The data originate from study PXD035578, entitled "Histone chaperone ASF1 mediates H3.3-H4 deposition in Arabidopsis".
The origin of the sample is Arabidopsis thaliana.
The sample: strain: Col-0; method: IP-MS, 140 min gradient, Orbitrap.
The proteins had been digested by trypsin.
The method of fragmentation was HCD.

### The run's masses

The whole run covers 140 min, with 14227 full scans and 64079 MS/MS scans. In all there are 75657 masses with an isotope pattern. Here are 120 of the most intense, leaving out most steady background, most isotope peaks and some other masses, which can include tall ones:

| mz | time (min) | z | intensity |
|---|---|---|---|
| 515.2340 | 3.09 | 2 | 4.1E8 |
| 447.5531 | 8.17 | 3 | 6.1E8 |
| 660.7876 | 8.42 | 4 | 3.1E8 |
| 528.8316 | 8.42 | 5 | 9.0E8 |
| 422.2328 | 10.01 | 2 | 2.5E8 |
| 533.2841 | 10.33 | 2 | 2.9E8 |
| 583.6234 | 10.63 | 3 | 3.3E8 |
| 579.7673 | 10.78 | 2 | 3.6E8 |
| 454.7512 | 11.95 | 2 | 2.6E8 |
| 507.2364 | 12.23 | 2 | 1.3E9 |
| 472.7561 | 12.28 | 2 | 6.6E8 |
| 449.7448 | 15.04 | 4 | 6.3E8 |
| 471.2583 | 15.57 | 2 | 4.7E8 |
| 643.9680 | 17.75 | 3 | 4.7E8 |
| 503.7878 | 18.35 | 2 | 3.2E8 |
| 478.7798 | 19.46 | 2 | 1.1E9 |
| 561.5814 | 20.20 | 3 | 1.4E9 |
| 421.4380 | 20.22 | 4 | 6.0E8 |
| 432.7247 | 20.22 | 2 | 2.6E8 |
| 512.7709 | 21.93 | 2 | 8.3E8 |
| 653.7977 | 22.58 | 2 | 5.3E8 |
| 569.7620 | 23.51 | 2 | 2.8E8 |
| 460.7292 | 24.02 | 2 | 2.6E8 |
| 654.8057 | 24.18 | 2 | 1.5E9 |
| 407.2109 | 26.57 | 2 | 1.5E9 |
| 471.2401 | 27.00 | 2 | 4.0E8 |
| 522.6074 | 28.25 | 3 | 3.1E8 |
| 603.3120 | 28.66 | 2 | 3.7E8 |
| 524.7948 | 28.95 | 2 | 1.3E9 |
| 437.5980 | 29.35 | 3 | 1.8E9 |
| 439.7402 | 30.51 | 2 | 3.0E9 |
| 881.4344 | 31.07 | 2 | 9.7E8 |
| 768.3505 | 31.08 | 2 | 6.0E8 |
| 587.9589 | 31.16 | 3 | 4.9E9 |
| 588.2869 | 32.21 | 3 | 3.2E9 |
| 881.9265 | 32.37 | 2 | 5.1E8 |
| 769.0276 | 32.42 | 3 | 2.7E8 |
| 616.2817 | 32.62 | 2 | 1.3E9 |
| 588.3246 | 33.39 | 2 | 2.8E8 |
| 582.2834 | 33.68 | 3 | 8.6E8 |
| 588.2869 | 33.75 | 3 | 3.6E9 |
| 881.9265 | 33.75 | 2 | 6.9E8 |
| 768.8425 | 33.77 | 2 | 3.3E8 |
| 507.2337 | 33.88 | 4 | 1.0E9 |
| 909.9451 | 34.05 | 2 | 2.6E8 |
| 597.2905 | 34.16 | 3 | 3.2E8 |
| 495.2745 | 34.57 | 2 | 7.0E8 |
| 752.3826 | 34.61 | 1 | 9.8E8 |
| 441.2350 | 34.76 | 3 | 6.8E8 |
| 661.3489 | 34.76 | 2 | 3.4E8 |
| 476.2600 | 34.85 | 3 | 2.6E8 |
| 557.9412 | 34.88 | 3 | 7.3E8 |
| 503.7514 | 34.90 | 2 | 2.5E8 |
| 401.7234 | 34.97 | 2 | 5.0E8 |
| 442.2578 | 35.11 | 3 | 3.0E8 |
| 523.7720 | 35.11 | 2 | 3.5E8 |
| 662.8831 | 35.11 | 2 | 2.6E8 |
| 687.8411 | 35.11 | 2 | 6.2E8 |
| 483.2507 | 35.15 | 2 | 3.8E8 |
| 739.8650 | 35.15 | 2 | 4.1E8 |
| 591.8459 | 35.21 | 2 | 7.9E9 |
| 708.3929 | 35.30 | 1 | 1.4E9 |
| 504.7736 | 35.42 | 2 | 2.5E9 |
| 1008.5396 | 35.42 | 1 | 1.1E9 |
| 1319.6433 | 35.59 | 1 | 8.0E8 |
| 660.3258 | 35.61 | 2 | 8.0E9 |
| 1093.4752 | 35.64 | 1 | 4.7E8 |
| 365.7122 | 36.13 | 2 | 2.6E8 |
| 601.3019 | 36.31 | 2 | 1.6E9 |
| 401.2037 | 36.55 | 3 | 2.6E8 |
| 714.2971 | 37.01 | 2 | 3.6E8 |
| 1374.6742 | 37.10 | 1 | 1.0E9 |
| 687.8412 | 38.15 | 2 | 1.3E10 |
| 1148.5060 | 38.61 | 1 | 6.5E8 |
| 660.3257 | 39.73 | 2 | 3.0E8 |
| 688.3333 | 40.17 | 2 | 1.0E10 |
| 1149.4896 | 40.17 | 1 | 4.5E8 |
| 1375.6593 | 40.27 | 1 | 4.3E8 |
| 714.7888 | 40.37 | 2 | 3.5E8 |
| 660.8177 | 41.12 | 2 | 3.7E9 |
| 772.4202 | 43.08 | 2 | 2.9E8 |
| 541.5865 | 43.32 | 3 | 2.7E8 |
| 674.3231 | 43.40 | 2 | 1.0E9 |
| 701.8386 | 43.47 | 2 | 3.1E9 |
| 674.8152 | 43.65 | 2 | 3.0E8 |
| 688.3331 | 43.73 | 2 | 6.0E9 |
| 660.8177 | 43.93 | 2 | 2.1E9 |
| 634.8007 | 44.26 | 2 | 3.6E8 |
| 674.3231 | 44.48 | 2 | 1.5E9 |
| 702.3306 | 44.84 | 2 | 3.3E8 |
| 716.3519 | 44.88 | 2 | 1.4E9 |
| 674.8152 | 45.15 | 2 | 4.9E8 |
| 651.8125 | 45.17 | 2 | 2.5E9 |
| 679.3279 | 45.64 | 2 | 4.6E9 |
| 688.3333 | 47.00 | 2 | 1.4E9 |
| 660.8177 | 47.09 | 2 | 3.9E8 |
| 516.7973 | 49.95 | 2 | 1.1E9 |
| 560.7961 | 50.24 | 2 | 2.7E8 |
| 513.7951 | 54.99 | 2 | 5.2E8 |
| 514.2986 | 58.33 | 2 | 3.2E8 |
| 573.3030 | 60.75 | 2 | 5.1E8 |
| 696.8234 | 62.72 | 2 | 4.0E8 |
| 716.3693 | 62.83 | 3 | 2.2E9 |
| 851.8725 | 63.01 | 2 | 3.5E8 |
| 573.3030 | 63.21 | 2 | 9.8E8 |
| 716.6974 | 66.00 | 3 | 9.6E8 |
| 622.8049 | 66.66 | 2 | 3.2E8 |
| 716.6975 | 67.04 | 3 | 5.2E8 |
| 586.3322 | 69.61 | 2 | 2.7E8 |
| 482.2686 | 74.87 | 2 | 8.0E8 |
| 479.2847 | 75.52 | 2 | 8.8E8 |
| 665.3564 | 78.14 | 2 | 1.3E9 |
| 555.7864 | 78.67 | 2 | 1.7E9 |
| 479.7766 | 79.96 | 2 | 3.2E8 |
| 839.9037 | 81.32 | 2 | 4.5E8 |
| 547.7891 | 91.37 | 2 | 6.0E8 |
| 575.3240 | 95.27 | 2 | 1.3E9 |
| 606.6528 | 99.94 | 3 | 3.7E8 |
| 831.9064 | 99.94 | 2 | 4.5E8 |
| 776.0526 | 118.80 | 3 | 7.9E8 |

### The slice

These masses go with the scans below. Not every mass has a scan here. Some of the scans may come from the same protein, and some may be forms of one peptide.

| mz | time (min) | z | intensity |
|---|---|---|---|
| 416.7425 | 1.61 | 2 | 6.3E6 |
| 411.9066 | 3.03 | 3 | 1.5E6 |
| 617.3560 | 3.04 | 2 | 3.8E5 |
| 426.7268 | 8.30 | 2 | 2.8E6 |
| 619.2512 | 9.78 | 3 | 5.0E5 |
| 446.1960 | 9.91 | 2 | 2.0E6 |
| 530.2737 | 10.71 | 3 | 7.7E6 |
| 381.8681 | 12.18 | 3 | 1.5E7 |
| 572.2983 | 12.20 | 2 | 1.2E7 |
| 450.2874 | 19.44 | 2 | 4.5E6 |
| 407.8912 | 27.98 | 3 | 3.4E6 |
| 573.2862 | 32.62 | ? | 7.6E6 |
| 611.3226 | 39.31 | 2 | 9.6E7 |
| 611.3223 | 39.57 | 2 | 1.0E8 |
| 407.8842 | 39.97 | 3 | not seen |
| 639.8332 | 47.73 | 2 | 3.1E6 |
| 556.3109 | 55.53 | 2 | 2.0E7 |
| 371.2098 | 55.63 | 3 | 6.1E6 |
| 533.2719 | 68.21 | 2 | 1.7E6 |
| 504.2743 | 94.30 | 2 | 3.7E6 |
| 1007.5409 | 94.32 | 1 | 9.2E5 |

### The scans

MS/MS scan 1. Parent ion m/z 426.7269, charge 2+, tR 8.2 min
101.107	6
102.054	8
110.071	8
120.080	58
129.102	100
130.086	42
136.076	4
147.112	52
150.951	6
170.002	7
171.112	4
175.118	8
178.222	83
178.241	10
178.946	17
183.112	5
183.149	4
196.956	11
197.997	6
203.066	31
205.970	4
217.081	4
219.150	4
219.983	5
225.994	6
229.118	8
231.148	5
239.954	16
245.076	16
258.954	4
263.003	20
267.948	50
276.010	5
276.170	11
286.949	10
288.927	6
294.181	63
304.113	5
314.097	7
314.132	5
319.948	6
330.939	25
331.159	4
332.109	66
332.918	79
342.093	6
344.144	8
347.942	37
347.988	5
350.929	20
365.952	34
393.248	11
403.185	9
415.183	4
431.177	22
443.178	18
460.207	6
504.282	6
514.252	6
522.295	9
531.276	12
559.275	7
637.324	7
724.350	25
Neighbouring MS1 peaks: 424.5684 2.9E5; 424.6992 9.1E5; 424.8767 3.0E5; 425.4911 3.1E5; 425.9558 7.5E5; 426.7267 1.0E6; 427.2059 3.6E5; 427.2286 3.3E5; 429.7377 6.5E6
Assigned peaks: y1 +K = 147.112; y2 +F = 294.181; y3 +V = 393.248; y4 +E = 522.295; y5 +D = 637.324; y6 +S = 724.350; b3 +KSD = 331.159; b4 +E = 460.207; b5 +V = 559.275; y1-H2O = 129.102; y1-NH3 = 130.086; y2-H2O = 276.170; y4-H2O = 504.282; b3-NH3 = 314.132; b4-NH3 = 443.178; a1 = 101.107; a5 = 531.276; int(SDE-H2O) = 314.097; int(SDE) = 332.109; int(DEV) = 344.144; int(SDEV) = 431.177; imm E = 102.054; imm F = 120.080
Possible peptides:
#1 KSDEVFK - 99%
Protein: DEK domain-containing chromatin-associated protein 4 (DEK4, F4K4Y5)

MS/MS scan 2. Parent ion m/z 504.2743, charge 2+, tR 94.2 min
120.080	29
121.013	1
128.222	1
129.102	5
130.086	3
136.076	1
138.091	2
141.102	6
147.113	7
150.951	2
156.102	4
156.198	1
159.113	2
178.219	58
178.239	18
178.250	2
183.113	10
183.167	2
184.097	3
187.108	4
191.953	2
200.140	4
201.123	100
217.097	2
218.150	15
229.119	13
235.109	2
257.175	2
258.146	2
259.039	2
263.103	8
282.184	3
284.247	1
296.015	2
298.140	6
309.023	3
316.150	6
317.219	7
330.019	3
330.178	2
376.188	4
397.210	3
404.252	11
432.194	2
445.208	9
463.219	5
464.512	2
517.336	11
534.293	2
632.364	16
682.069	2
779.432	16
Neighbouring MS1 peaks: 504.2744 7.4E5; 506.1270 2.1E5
Assigned peaks: y1 +K = 147.113; y2 +A = 218.150; y3 +V = 317.219; y4 +S = 404.252; y5 +I = 517.336; y6 +D = 632.364; y7 +F = 779.432; b2 +DL = 229.119; b3 +F = 376.188; y1-H2O = 129.102; y1-NH3 = 130.086; y2-H2O = 200.140; a2 = 201.123; int(SV-CO) = 159.113; int(SV) = 187.108; int(FD-CO) = 235.109; int(SVA) = 258.146; int(FD) = 263.103; int(DIS-H2O) = 298.140; int(DIS) = 316.150; int(FDIS) = 463.219; imm F = 120.080
Possible peptides:
#1 DLFDISVAK - 99%
Protein: DEK domain-containing chromatin-associated protein 4 (DEK4, F4K4Y5)

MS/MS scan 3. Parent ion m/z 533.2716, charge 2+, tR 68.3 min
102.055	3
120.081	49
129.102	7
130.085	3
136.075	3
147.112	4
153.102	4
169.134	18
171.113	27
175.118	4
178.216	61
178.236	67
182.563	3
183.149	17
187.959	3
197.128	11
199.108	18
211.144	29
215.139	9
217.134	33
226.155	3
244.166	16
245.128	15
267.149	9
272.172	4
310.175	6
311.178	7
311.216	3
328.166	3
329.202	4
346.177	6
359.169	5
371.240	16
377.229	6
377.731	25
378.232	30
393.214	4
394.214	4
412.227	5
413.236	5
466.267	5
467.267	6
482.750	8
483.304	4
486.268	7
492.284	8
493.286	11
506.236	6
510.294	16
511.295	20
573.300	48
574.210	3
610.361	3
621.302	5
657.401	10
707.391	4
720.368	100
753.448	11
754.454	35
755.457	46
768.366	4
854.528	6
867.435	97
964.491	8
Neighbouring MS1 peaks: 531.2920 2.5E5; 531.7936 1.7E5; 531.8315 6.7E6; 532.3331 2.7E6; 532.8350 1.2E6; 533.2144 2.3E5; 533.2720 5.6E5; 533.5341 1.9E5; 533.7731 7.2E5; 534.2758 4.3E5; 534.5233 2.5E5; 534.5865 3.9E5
Assigned peaks: y2 +PV = 215.139; y3 +R = 371.240; y4 +D = 486.268; y5 +S = 573.300; y6 +F = 720.368; y7 +F = 867.435; y8 +P = 964.491; y8++ = 482.750; b2 +TP = 199.108; b3 +F = 346.177; y2-H2O = 197.128; b3-H2O = 328.166; a2 = 171.113; int(SDR) = 359.169; int(FSDR) = 506.236; imm F = 120.081
Possible peptides:
#1 TPFFSDRPV - 99%
Protein: DEK domain-containing chromatin-associated protein 4 (DEK4, F4K4Y5)

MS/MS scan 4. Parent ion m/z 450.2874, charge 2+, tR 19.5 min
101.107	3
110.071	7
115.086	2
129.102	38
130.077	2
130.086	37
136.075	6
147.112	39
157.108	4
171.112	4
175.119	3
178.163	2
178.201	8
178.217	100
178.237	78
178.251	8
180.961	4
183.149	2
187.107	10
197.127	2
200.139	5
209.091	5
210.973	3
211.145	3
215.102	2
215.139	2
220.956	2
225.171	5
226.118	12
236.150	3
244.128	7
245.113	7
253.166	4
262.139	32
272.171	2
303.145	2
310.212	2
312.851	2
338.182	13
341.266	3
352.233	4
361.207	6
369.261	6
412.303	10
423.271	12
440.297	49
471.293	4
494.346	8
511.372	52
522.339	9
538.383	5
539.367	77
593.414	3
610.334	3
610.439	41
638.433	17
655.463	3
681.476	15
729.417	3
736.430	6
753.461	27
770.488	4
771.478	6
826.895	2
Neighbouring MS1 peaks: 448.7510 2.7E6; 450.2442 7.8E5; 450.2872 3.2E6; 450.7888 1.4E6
Assigned peaks: y1 +K = 147.112; y2 +D = 262.139; y3 +V = 361.207; b3 +RLV = 369.261; b4 +A = 440.297; b5 +V = 539.367; b6 +V = 638.433; b7 +D = 753.461; y1-H2O = 129.102; y1-NH3 = 130.086; y2-H2O = 244.128; y2-NH3 = 245.113; b2-NH3 = 253.166; b3-NH3 = 352.233; b4-NH3 = 423.271; b5-NH3 = 522.339; b7-NH3 = 736.430; a3 = 341.266; a4 = 412.303; a5 = 511.372; a6 = 610.439; int(VA) = 171.112; int(VD-CO) = 187.107; int(VD) = 215.102; imm K = 101.107
Possible peptides:
#1 RLVAVVDK - 99%
Protein: DEK domain-containing chromatin-associated protein 4 (DEK4, F4K4Y5)

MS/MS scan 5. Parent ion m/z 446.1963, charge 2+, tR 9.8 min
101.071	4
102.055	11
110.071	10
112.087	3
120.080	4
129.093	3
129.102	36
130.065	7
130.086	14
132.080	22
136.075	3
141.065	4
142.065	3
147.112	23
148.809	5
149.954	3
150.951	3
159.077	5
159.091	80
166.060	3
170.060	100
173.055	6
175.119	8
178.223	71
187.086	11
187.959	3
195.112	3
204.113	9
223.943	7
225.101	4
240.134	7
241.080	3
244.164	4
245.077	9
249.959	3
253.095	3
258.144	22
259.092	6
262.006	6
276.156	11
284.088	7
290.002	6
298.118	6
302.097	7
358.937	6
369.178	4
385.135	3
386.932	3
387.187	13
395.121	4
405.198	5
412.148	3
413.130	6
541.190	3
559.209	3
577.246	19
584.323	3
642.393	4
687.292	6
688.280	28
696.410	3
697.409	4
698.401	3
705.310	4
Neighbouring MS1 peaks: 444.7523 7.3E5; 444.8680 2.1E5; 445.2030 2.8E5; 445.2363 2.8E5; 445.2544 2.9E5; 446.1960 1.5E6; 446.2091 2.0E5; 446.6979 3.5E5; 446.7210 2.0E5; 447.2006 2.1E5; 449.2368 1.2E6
Assigned peaks: y1 +K = 147.112; y2 +E = 276.156; y3 +E = 405.198; y5 +GD = 577.246; y6 +Q = 705.310; y1-H2O = 129.102; y1-NH3 = 130.086; y2-H2O = 258.144; y3-H2O = 387.187; y6-H2O = 687.292; y6-NH3 = 688.280; b2-NH3 = 298.118; int(GDE-H2O) = 284.088; int(GDE) = 302.097; imm Q = 101.071; imm E = 102.055; imm W = 159.091
Possible peptides:
#1 WQGDEEK - 99%
Protein: DEK domain-containing chromatin-associated protein 4 (DEK4, F4K4Y5)

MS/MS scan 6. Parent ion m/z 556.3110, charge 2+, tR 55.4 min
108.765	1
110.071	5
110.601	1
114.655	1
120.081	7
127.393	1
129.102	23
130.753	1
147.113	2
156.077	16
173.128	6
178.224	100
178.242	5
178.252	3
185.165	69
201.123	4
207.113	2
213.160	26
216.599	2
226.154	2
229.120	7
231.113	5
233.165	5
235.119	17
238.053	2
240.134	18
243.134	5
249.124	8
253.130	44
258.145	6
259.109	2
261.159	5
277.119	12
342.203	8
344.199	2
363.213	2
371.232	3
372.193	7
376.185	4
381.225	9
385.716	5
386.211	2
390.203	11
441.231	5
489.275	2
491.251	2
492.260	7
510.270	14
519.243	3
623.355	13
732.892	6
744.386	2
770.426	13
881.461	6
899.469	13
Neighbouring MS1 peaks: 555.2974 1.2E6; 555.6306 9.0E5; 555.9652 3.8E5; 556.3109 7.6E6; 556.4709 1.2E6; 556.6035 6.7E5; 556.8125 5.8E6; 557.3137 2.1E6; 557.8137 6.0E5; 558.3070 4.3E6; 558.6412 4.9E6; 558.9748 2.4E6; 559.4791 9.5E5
Assigned peaks: y1 +H = 156.077; y2 +P = 253.130; y3 +K = 381.225; y4 +E = 510.270; y5 +L = 623.355; y6 +F = 770.426; y6++ = 385.716; y7 +E = 899.469; b2 +LV = 213.160; b3 +E = 342.203; b4 +F = 489.275; y2-H2O = 235.119; y3-H2O = 363.213; y4-H2O = 492.260; y7-H2O = 881.461; y7-H2O++ = 441.231; y8-NH3++ = 491.251; a2 = 185.165; int(VE-CO) = 201.123; int(KP) = 226.154; int(VE) = 229.120; int(FL-CO) = 233.165; int(EK-H2O) = 240.134; int(LE) = 243.134; int(EF-CO) = 249.124; int(EK) = 258.145; int(EF-H2O) = 259.109; int(FL) = 261.159; int(EF) = 277.119; int(LEK) = 371.232; int(EFL-H2O) = 372.193; int(EFL) = 390.203; imm H = 110.071; imm F = 120.081
Possible peptides:
#1 LVEFLEKPH - 99%
Protein: DEK domain-containing chromatin-associated protein 4 (DEK4, F4K4Y5)

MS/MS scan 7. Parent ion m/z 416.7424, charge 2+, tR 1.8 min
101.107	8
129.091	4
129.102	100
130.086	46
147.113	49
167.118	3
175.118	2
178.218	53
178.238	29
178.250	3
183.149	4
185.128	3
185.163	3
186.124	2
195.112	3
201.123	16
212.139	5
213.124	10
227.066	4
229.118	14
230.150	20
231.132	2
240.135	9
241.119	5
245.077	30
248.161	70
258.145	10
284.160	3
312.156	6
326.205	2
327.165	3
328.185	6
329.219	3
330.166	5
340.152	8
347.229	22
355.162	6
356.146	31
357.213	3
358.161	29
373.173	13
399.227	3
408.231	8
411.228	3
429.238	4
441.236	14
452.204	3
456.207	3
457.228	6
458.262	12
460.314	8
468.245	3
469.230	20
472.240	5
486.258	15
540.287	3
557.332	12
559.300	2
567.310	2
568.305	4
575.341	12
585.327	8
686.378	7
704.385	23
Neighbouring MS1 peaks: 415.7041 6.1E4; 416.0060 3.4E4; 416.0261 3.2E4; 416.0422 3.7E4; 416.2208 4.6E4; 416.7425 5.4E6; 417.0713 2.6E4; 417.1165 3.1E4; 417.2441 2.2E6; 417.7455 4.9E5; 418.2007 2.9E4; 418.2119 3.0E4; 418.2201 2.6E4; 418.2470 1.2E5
Assigned peaks: y1 +K = 147.113; y2 +T = 248.161; y3 +V = 347.229; y4 +I = 460.314; y5 +D = 575.341; y6 +E = 704.385; b2 +KE = 258.145; b3 +D = 373.173; b4 +I = 486.258; b5 +V = 585.327; b6 +T = 686.378; y1-H2O = 129.102; y1-NH3 = 130.086; y2-NH3 = 231.132; y3-H2O = 329.219; y5-H2O = 557.332; b2-H2O = 240.135; b2-NH3 = 241.119; b3-H2O = 355.162; b3-NH3 = 356.146; b4-H2O = 468.245; b4-NH3 = 469.230; b5-H2O = 567.310; b5-NH3 = 568.305; b5-H2O++ = 284.160; a1 = 101.107; a2 = 230.150; a4 = 458.262; parent-NH3++ = 408.231; int(VT) = 201.123; int(ED-H2O) = 227.066; int(DI) = 229.118; int(ED) = 245.077; int(DIV) = 328.185; int(EDI-H2O) = 340.152; int(EDI) = 358.161; int(DIVT) = 429.238; int(EDIV) = 457.228
Possible peptides:
#1 KEDIVTK - 99%
Protein: DEK domain-containing chromatin-associated protein 4 (DEK4, F4K4Y5)

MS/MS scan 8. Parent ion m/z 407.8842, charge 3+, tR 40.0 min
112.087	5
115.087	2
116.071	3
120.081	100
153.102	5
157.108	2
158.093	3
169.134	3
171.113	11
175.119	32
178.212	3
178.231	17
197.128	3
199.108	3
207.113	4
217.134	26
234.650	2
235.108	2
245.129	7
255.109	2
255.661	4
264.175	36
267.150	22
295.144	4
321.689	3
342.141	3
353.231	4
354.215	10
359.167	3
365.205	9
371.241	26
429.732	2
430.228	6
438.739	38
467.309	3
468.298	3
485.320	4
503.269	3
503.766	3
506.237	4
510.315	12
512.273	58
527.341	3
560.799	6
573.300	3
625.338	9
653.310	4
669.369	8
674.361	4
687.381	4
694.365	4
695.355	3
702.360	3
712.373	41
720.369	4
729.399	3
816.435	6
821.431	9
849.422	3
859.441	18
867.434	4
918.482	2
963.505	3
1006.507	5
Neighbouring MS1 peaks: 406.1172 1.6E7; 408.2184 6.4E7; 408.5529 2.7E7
Compared with scan 3, the neutral mass is about 156.10 Da heavier. The peaks in common include scan 3's b2. Moved by the same mass, divided by the ion's charge: that scan's y2 to 371.241 (y3 here), y3 to 527.341 (y4 here), y5 to 729.399 (y6 here), y8++ to 560.799 (y9++ here).
Assigned peaks: y1 +R = 175.119; y3 +PV = 371.241; y4 +R = 527.341; y4++ = 264.175; y5++ +D = 321.689; y6 +S = 729.399; y6++ = 365.205; y7++ +F = 438.739; y8++ +F = 512.273; y9++ +P = 560.799; b2 +TP = 199.108; y1-H2O = 157.108; y1-NH3 = 158.093; y3-H2O = 353.231; y3-NH3 = 354.215; y4-NH3 = 510.315; y4-NH3++ = 255.661; y5-NH3 = 625.338; y6-NH3 = 712.373; y7-NH3 = 859.441; y7-H2O++ = 429.732; y7-NH3++ = 430.228; y8-NH3 = 1006.507; y8-H2O++ = 503.269; a2 = 171.113; int(PV-CO) = 169.134; int(PV) = 197.128; int(FS-CO) = 207.113; int(PF-CO) = 217.134; int(FS) = 235.108; int(PF) = 245.129; int(FF-CO) = 267.150; int(FF) = 295.144; int(SDR) = 359.167; int(FSDR) = 506.237; imm R-NH3 = 112.087; imm F = 120.081; y8-H2O++ 13C = 503.766
Possible peptides:
#1 TPFFSDRPVR - 99%
Protein: DEK domain-containing chromatin-associated protein 4 (DEK4, F4K4Y5)

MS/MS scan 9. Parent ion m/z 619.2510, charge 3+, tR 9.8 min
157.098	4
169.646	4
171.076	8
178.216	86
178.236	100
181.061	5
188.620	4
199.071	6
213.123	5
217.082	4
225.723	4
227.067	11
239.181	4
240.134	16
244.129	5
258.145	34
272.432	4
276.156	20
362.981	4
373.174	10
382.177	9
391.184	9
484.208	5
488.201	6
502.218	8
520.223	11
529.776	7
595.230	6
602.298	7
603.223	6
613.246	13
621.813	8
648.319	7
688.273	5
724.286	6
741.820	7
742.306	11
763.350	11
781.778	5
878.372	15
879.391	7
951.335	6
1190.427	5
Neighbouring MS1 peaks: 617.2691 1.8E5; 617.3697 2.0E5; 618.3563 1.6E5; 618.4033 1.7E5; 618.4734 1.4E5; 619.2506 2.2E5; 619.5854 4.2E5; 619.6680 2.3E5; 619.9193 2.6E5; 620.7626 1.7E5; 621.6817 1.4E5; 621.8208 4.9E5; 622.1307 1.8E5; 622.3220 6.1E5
Assigned peaks: y2 +EK = 276.156; y3 +D = 391.184; y4 +E = 520.223; y5 +K = 648.319; y6 +D = 763.350; y6++ = 382.177; y7 +D = 878.372; y10++ +ESM = 613.246; y12++ +KE = 741.820; b4 = 502.218; y2-H2O = 258.145; y3-H2O = 373.174; b2-H2O = 227.067; b4-H2O = 484.208; b10-H2O = 1190.427; b12-H2O++ = 724.286; a2 = 217.082; int(DDKE) = 488.201
Possible peptides:
#1 EDEKEESMDDKEDEK - 99%
Protein: DEK domain-containing chromatin-associated protein 4 (DEK4, F4K4Y5)

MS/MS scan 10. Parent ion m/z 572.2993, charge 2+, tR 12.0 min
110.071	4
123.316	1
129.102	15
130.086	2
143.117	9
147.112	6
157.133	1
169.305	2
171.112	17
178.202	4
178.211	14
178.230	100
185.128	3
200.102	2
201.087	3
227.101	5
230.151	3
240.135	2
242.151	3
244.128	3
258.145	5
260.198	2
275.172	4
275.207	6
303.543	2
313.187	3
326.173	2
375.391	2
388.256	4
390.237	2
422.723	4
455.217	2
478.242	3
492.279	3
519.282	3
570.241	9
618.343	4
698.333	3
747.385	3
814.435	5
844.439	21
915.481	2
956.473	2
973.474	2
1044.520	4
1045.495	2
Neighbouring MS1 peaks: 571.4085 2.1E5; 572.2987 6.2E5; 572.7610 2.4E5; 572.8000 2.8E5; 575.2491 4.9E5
Assigned peaks: y1 +K = 147.112; y2 +K = 275.207; y3 +D = 390.237; y4 +E = 519.282; y5 +V = 618.343; y6 +E = 747.385; y7 +P = 844.439; y7++ = 422.723; y8 +E = 973.474; y9 +A = 1044.520; b2 +VA = 171.112; y1-H2O = 129.102; y1-NH3 = 130.086; y8-H2O++ = 478.242; a2 = 143.117; int(PEV) = 326.173; int(PEVED) = 570.241; int(PEVEDK) = 698.333
Possible peptides:
#1 VAEPEVEDKK - 99%
Protein: DEK domain-containing chromatin-associated protein 4 (DEK4, F4K4Y5)

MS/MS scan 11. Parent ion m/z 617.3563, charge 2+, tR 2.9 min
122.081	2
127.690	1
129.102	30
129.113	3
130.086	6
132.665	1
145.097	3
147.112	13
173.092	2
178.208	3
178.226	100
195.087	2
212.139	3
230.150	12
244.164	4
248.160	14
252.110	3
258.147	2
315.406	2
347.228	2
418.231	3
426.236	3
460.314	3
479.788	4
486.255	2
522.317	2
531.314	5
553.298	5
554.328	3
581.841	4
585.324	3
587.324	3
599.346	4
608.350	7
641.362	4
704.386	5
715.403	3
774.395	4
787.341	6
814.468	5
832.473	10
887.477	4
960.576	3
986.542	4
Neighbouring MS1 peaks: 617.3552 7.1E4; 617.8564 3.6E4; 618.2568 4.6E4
Against scan 7, this peptide measures about 401.23 Da heavier. The peaks in common include that scan's y1, y2, y3, y4 and y6. Moved by the same mass: scan 7's b3 to 774.395 (b7 here), b4 to 887.477 (b8 here), b5 to 986.542 (b9 here).
Assigned peaks: y1 +K = 147.112; y2 +T = 248.160; y3 +V = 347.228; y4 +I = 460.314; y6 +ED = 704.386; y7 +K = 832.473; y8 +K = 960.576; y9++ +T = 531.314; y10++ +T = 581.841; b2 +AT = 173.092; b7 = 774.395; b8 +I = 887.477; b9 +V = 986.542; y1-H2O = 129.102; y1-NH3 = 130.086; y2-H2O = 230.150; y7-H2O = 814.468; y9-H2O++ = 522.317; b6-H2O = 641.362; a2 = 145.097; parent-H2O++ = 608.350; int(KEDI) = 486.255
Possible peptides:
#1 ATTKKEDIVTK - 99%
Protein: DEK domain-containing chromatin-associated protein 4 (DEK4, F4K4Y5)

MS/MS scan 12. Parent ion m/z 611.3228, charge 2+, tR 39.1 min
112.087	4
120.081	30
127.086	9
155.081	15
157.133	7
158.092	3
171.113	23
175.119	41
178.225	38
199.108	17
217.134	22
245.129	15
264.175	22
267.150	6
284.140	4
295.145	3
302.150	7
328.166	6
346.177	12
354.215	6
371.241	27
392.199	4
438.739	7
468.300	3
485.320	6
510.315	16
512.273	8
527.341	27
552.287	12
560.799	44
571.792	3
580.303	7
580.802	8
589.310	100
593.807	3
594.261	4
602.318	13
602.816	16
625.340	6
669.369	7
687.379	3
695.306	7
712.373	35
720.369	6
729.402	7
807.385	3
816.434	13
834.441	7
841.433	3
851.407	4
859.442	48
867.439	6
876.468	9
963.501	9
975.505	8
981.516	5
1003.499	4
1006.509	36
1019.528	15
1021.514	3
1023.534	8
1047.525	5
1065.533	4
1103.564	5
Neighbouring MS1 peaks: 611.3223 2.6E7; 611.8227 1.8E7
The same neutral mass as scan 8, at another charge. The peaks in common include that scan's b2, y1, y3, y4, y6, y7++, y8++ and y9++.
Assigned peaks: y1 +R = 175.119; y3 +PV = 371.241; y4 +R = 527.341; y6 +SD = 729.402; y7 +F = 876.468; y7++ = 438.739; y8 +F = 1023.534; y8++ = 512.273; y9++ +P = 560.799; b2 +TP = 199.108; b3 +F = 346.177; b6 +FSD = 695.306; b7 +R = 851.407; b9 +PV = 1047.525; y1-NH3 = 158.092; y3-NH3 = 354.215; y4-NH3 = 510.315; y5-NH3 = 625.340; y6-NH3 = 712.373; y7-NH3 = 859.442; y8-NH3 = 1006.509; y9-NH3 = 1103.564; y9-NH3++ = 552.287; b3-H2O = 328.166; a2 = 171.113; a9 = 1019.528; parent-H2O++ = 602.318; parent-NH3++ = 602.816; int(PF-CO) = 217.134; int(PF) = 245.129; int(FF-CO) = 267.150; int(FF) = 295.145; int(PFF) = 392.199; int(PFFSD) = 594.261; imm R-NH3 = 112.087; imm F = 120.081
Possible peptides:
#1 TPFFSDRPVR - 99%
Protein: DEK domain-containing chromatin-associated protein 4 (DEK4, F4K4Y5)

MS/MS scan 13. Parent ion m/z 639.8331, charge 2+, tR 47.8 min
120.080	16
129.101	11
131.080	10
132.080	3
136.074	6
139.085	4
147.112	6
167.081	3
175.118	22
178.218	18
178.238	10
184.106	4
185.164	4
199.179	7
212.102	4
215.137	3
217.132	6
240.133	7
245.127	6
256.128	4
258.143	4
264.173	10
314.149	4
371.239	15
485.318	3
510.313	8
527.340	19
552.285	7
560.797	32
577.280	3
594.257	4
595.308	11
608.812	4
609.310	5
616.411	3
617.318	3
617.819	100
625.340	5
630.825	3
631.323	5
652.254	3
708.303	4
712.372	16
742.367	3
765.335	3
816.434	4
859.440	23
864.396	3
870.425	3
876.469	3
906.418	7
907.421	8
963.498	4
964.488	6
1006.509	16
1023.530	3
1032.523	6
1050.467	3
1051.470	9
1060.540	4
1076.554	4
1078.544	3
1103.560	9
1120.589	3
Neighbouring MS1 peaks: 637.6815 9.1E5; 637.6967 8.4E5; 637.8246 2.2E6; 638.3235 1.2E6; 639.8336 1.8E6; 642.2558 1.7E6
Against scan 12, the neutral mass is about 57.02 Da heavier. Recurring here: scan 12's y1, y3, y4, y7, y8 and y9++. Shifted by that mass: scan 12's b2 to 256.128.
Assigned peaks: y1 +R = 175.118; y3 +PV = 371.239; y4 +R = 527.340; y7 +FSD = 876.469; y8 +F = 1023.530; y9 +P = 1120.589; y9++ = 560.797; b2 +[+57.0215]-TP = 256.128; y4-NH3 = 510.313; y5-NH3 = 625.340; y6-NH3 = 712.372; y7-NH3 = 859.440; y8-NH3 = 1006.509; y9-NH3 = 1103.560; y9-NH3++ = 552.285; a1 = 131.080; parent-H2O++ = 630.825; parent-NH3++ = 631.323; int(PFFSD) = 594.257; imm F = 120.080
Possible peptides:
#1 [+57.0215]-TPFFSDRPVR - 90%
Protein: DEK domain-containing chromatin-associated protein 4 (DEK4, F4K4Y5)

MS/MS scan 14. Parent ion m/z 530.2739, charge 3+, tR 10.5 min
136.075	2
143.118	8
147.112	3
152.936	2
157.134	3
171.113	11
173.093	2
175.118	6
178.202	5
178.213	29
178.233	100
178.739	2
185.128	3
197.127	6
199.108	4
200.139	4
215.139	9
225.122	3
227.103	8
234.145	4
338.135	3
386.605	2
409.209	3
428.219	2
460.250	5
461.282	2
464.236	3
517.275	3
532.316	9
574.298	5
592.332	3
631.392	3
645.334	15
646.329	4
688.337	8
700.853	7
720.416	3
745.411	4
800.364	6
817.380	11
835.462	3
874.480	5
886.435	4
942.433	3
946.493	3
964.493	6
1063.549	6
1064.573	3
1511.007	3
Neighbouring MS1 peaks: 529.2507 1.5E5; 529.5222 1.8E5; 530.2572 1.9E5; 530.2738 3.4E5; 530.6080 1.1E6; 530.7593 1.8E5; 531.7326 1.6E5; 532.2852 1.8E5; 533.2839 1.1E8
Relative to scan 10, this peptide measures about 445.22 Da heavier. Recurring here: that scan's b2 and y1. Moved by the same mass, divided by the ion's charge: that scan's y2 to 720.416 (y6 here), y3 to 835.462 (y7 here), y4 to 964.493 (y8 here), y5 to 1063.549 (y9 here), y7++ to 645.334 (y11++ here).
Assigned peaks: y1 +K = 147.112; y2 +S = 234.145; y4 +TE = 464.236; y5 +K = 592.332; y6 +K = 720.416; y7 +D = 835.462; y8 +E = 964.493; y9 +V = 1063.549; y11++ +PE = 645.334; b2 +VA = 171.113; y3-H2O++ = 173.093; y8-H2O = 946.493; y12-H2O++ = 700.853; a2 = 143.118
Possible peptides:
#1 VAEPEVEDKKTESK - 99%
Protein: DEK domain-containing chromatin-associated protein 4 (DEK4, F4K4Y5)

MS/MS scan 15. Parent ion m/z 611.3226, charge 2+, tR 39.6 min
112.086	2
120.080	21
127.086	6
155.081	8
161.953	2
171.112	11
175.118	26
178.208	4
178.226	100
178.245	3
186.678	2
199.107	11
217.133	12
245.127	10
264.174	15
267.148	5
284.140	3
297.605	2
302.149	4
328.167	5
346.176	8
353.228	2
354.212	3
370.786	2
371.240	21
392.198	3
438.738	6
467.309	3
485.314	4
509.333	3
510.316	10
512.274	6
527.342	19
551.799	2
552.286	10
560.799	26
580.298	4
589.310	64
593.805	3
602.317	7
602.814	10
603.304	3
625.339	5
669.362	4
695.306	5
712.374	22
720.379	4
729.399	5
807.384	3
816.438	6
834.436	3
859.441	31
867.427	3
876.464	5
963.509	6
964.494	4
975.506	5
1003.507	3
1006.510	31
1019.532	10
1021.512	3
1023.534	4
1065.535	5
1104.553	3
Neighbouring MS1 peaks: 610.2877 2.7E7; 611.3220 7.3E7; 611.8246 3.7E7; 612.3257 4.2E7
The same neutral mass as scan 8, in a different charge state and at about the same time. Shared peaks include scan 8's b2, y1, y3, y4, y6, y7++, y8++ and y9++.
Assigned peaks: y1 +R = 175.118; y3 +PV = 371.240; y4 +R = 527.342; y6 +SD = 729.399; y7 +F = 876.464; y7++ = 438.738; y8 +F = 1023.534; y8++ = 512.274; y9++ +P = 560.799; b2 +TP = 199.107; b3 +F = 346.176; b6 +FSD = 695.306; y3-H2O = 353.228; y3-NH3 = 354.212; y4-H2O = 509.333; y4-NH3 = 510.316; y5-NH3 = 625.339; y6-NH3 = 712.374; y7-NH3 = 859.441; y8-NH3 = 1006.510; y9-H2O++ = 551.799; y9-NH3++ = 552.286; b3-H2O = 328.167; a2 = 171.112; parent-H2O++ = 602.317; parent-NH3++ = 602.814; int(PF-CO) = 217.133; int(PF) = 245.127; int(PFF) = 392.198; imm R-NH3 = 112.086; imm F = 120.080
Possible peptides:
#1 TPFFSDRPVR - 99%
Protein: DEK domain-containing chromatin-associated protein 4 (DEK4, F4K4Y5)

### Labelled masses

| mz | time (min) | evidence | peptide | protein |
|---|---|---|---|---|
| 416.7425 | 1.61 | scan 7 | KEDIVTK | DEK4 |
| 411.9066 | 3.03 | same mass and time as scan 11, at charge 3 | ATTKKEDIVTK | DEK4 |
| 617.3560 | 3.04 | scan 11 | ATTKKEDIVTK | DEK4 |
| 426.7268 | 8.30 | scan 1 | KSDEVFK | DEK4 |
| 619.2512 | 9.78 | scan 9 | EDEKEESMDDKEDEK | DEK4 |
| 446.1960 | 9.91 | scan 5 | WQGDEEK | DEK4 |
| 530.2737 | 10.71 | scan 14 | VAEPEVEDKKTESK | DEK4 |
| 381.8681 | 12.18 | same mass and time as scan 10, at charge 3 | VAEPEVEDKK | DEK4 |
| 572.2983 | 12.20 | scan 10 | VAEPEVEDKK | DEK4 |
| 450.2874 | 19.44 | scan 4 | RLVAVVDK | DEK4 |
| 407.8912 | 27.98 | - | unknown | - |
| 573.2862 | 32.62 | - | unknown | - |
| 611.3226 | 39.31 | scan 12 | TPFFSDRPVR | DEK4 |
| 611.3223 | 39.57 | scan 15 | TPFFSDRPVR | DEK4 |
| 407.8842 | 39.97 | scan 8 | TPFFSDRPVR | DEK4 |
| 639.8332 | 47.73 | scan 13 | [+57.0215]-TPFFSDRPVR | DEK4 |
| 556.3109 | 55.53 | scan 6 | LVEFLEKPH | DEK4 |
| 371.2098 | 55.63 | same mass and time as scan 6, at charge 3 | LVEFLEKPH | DEK4 |
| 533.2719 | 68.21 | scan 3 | TPFFSDRPV | DEK4 |
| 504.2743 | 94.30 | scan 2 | DLFDISVAK | DEK4 |
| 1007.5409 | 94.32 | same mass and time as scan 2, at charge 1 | DLFDISVAK | DEK4 |

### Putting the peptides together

- Scans 1, 2, 3, 4, 5, 6, 7, 8, 9, 10, 11, 12, 13, 14 and 15: 12 peptides of DEK domain-containing chromatin-associated protein 4 (DEK4, F4K4Y5). These scans cover residues 230-243, 254-268, 325-334, 341-348, 378-384, 413-419 and 441-469 of its 778 residues.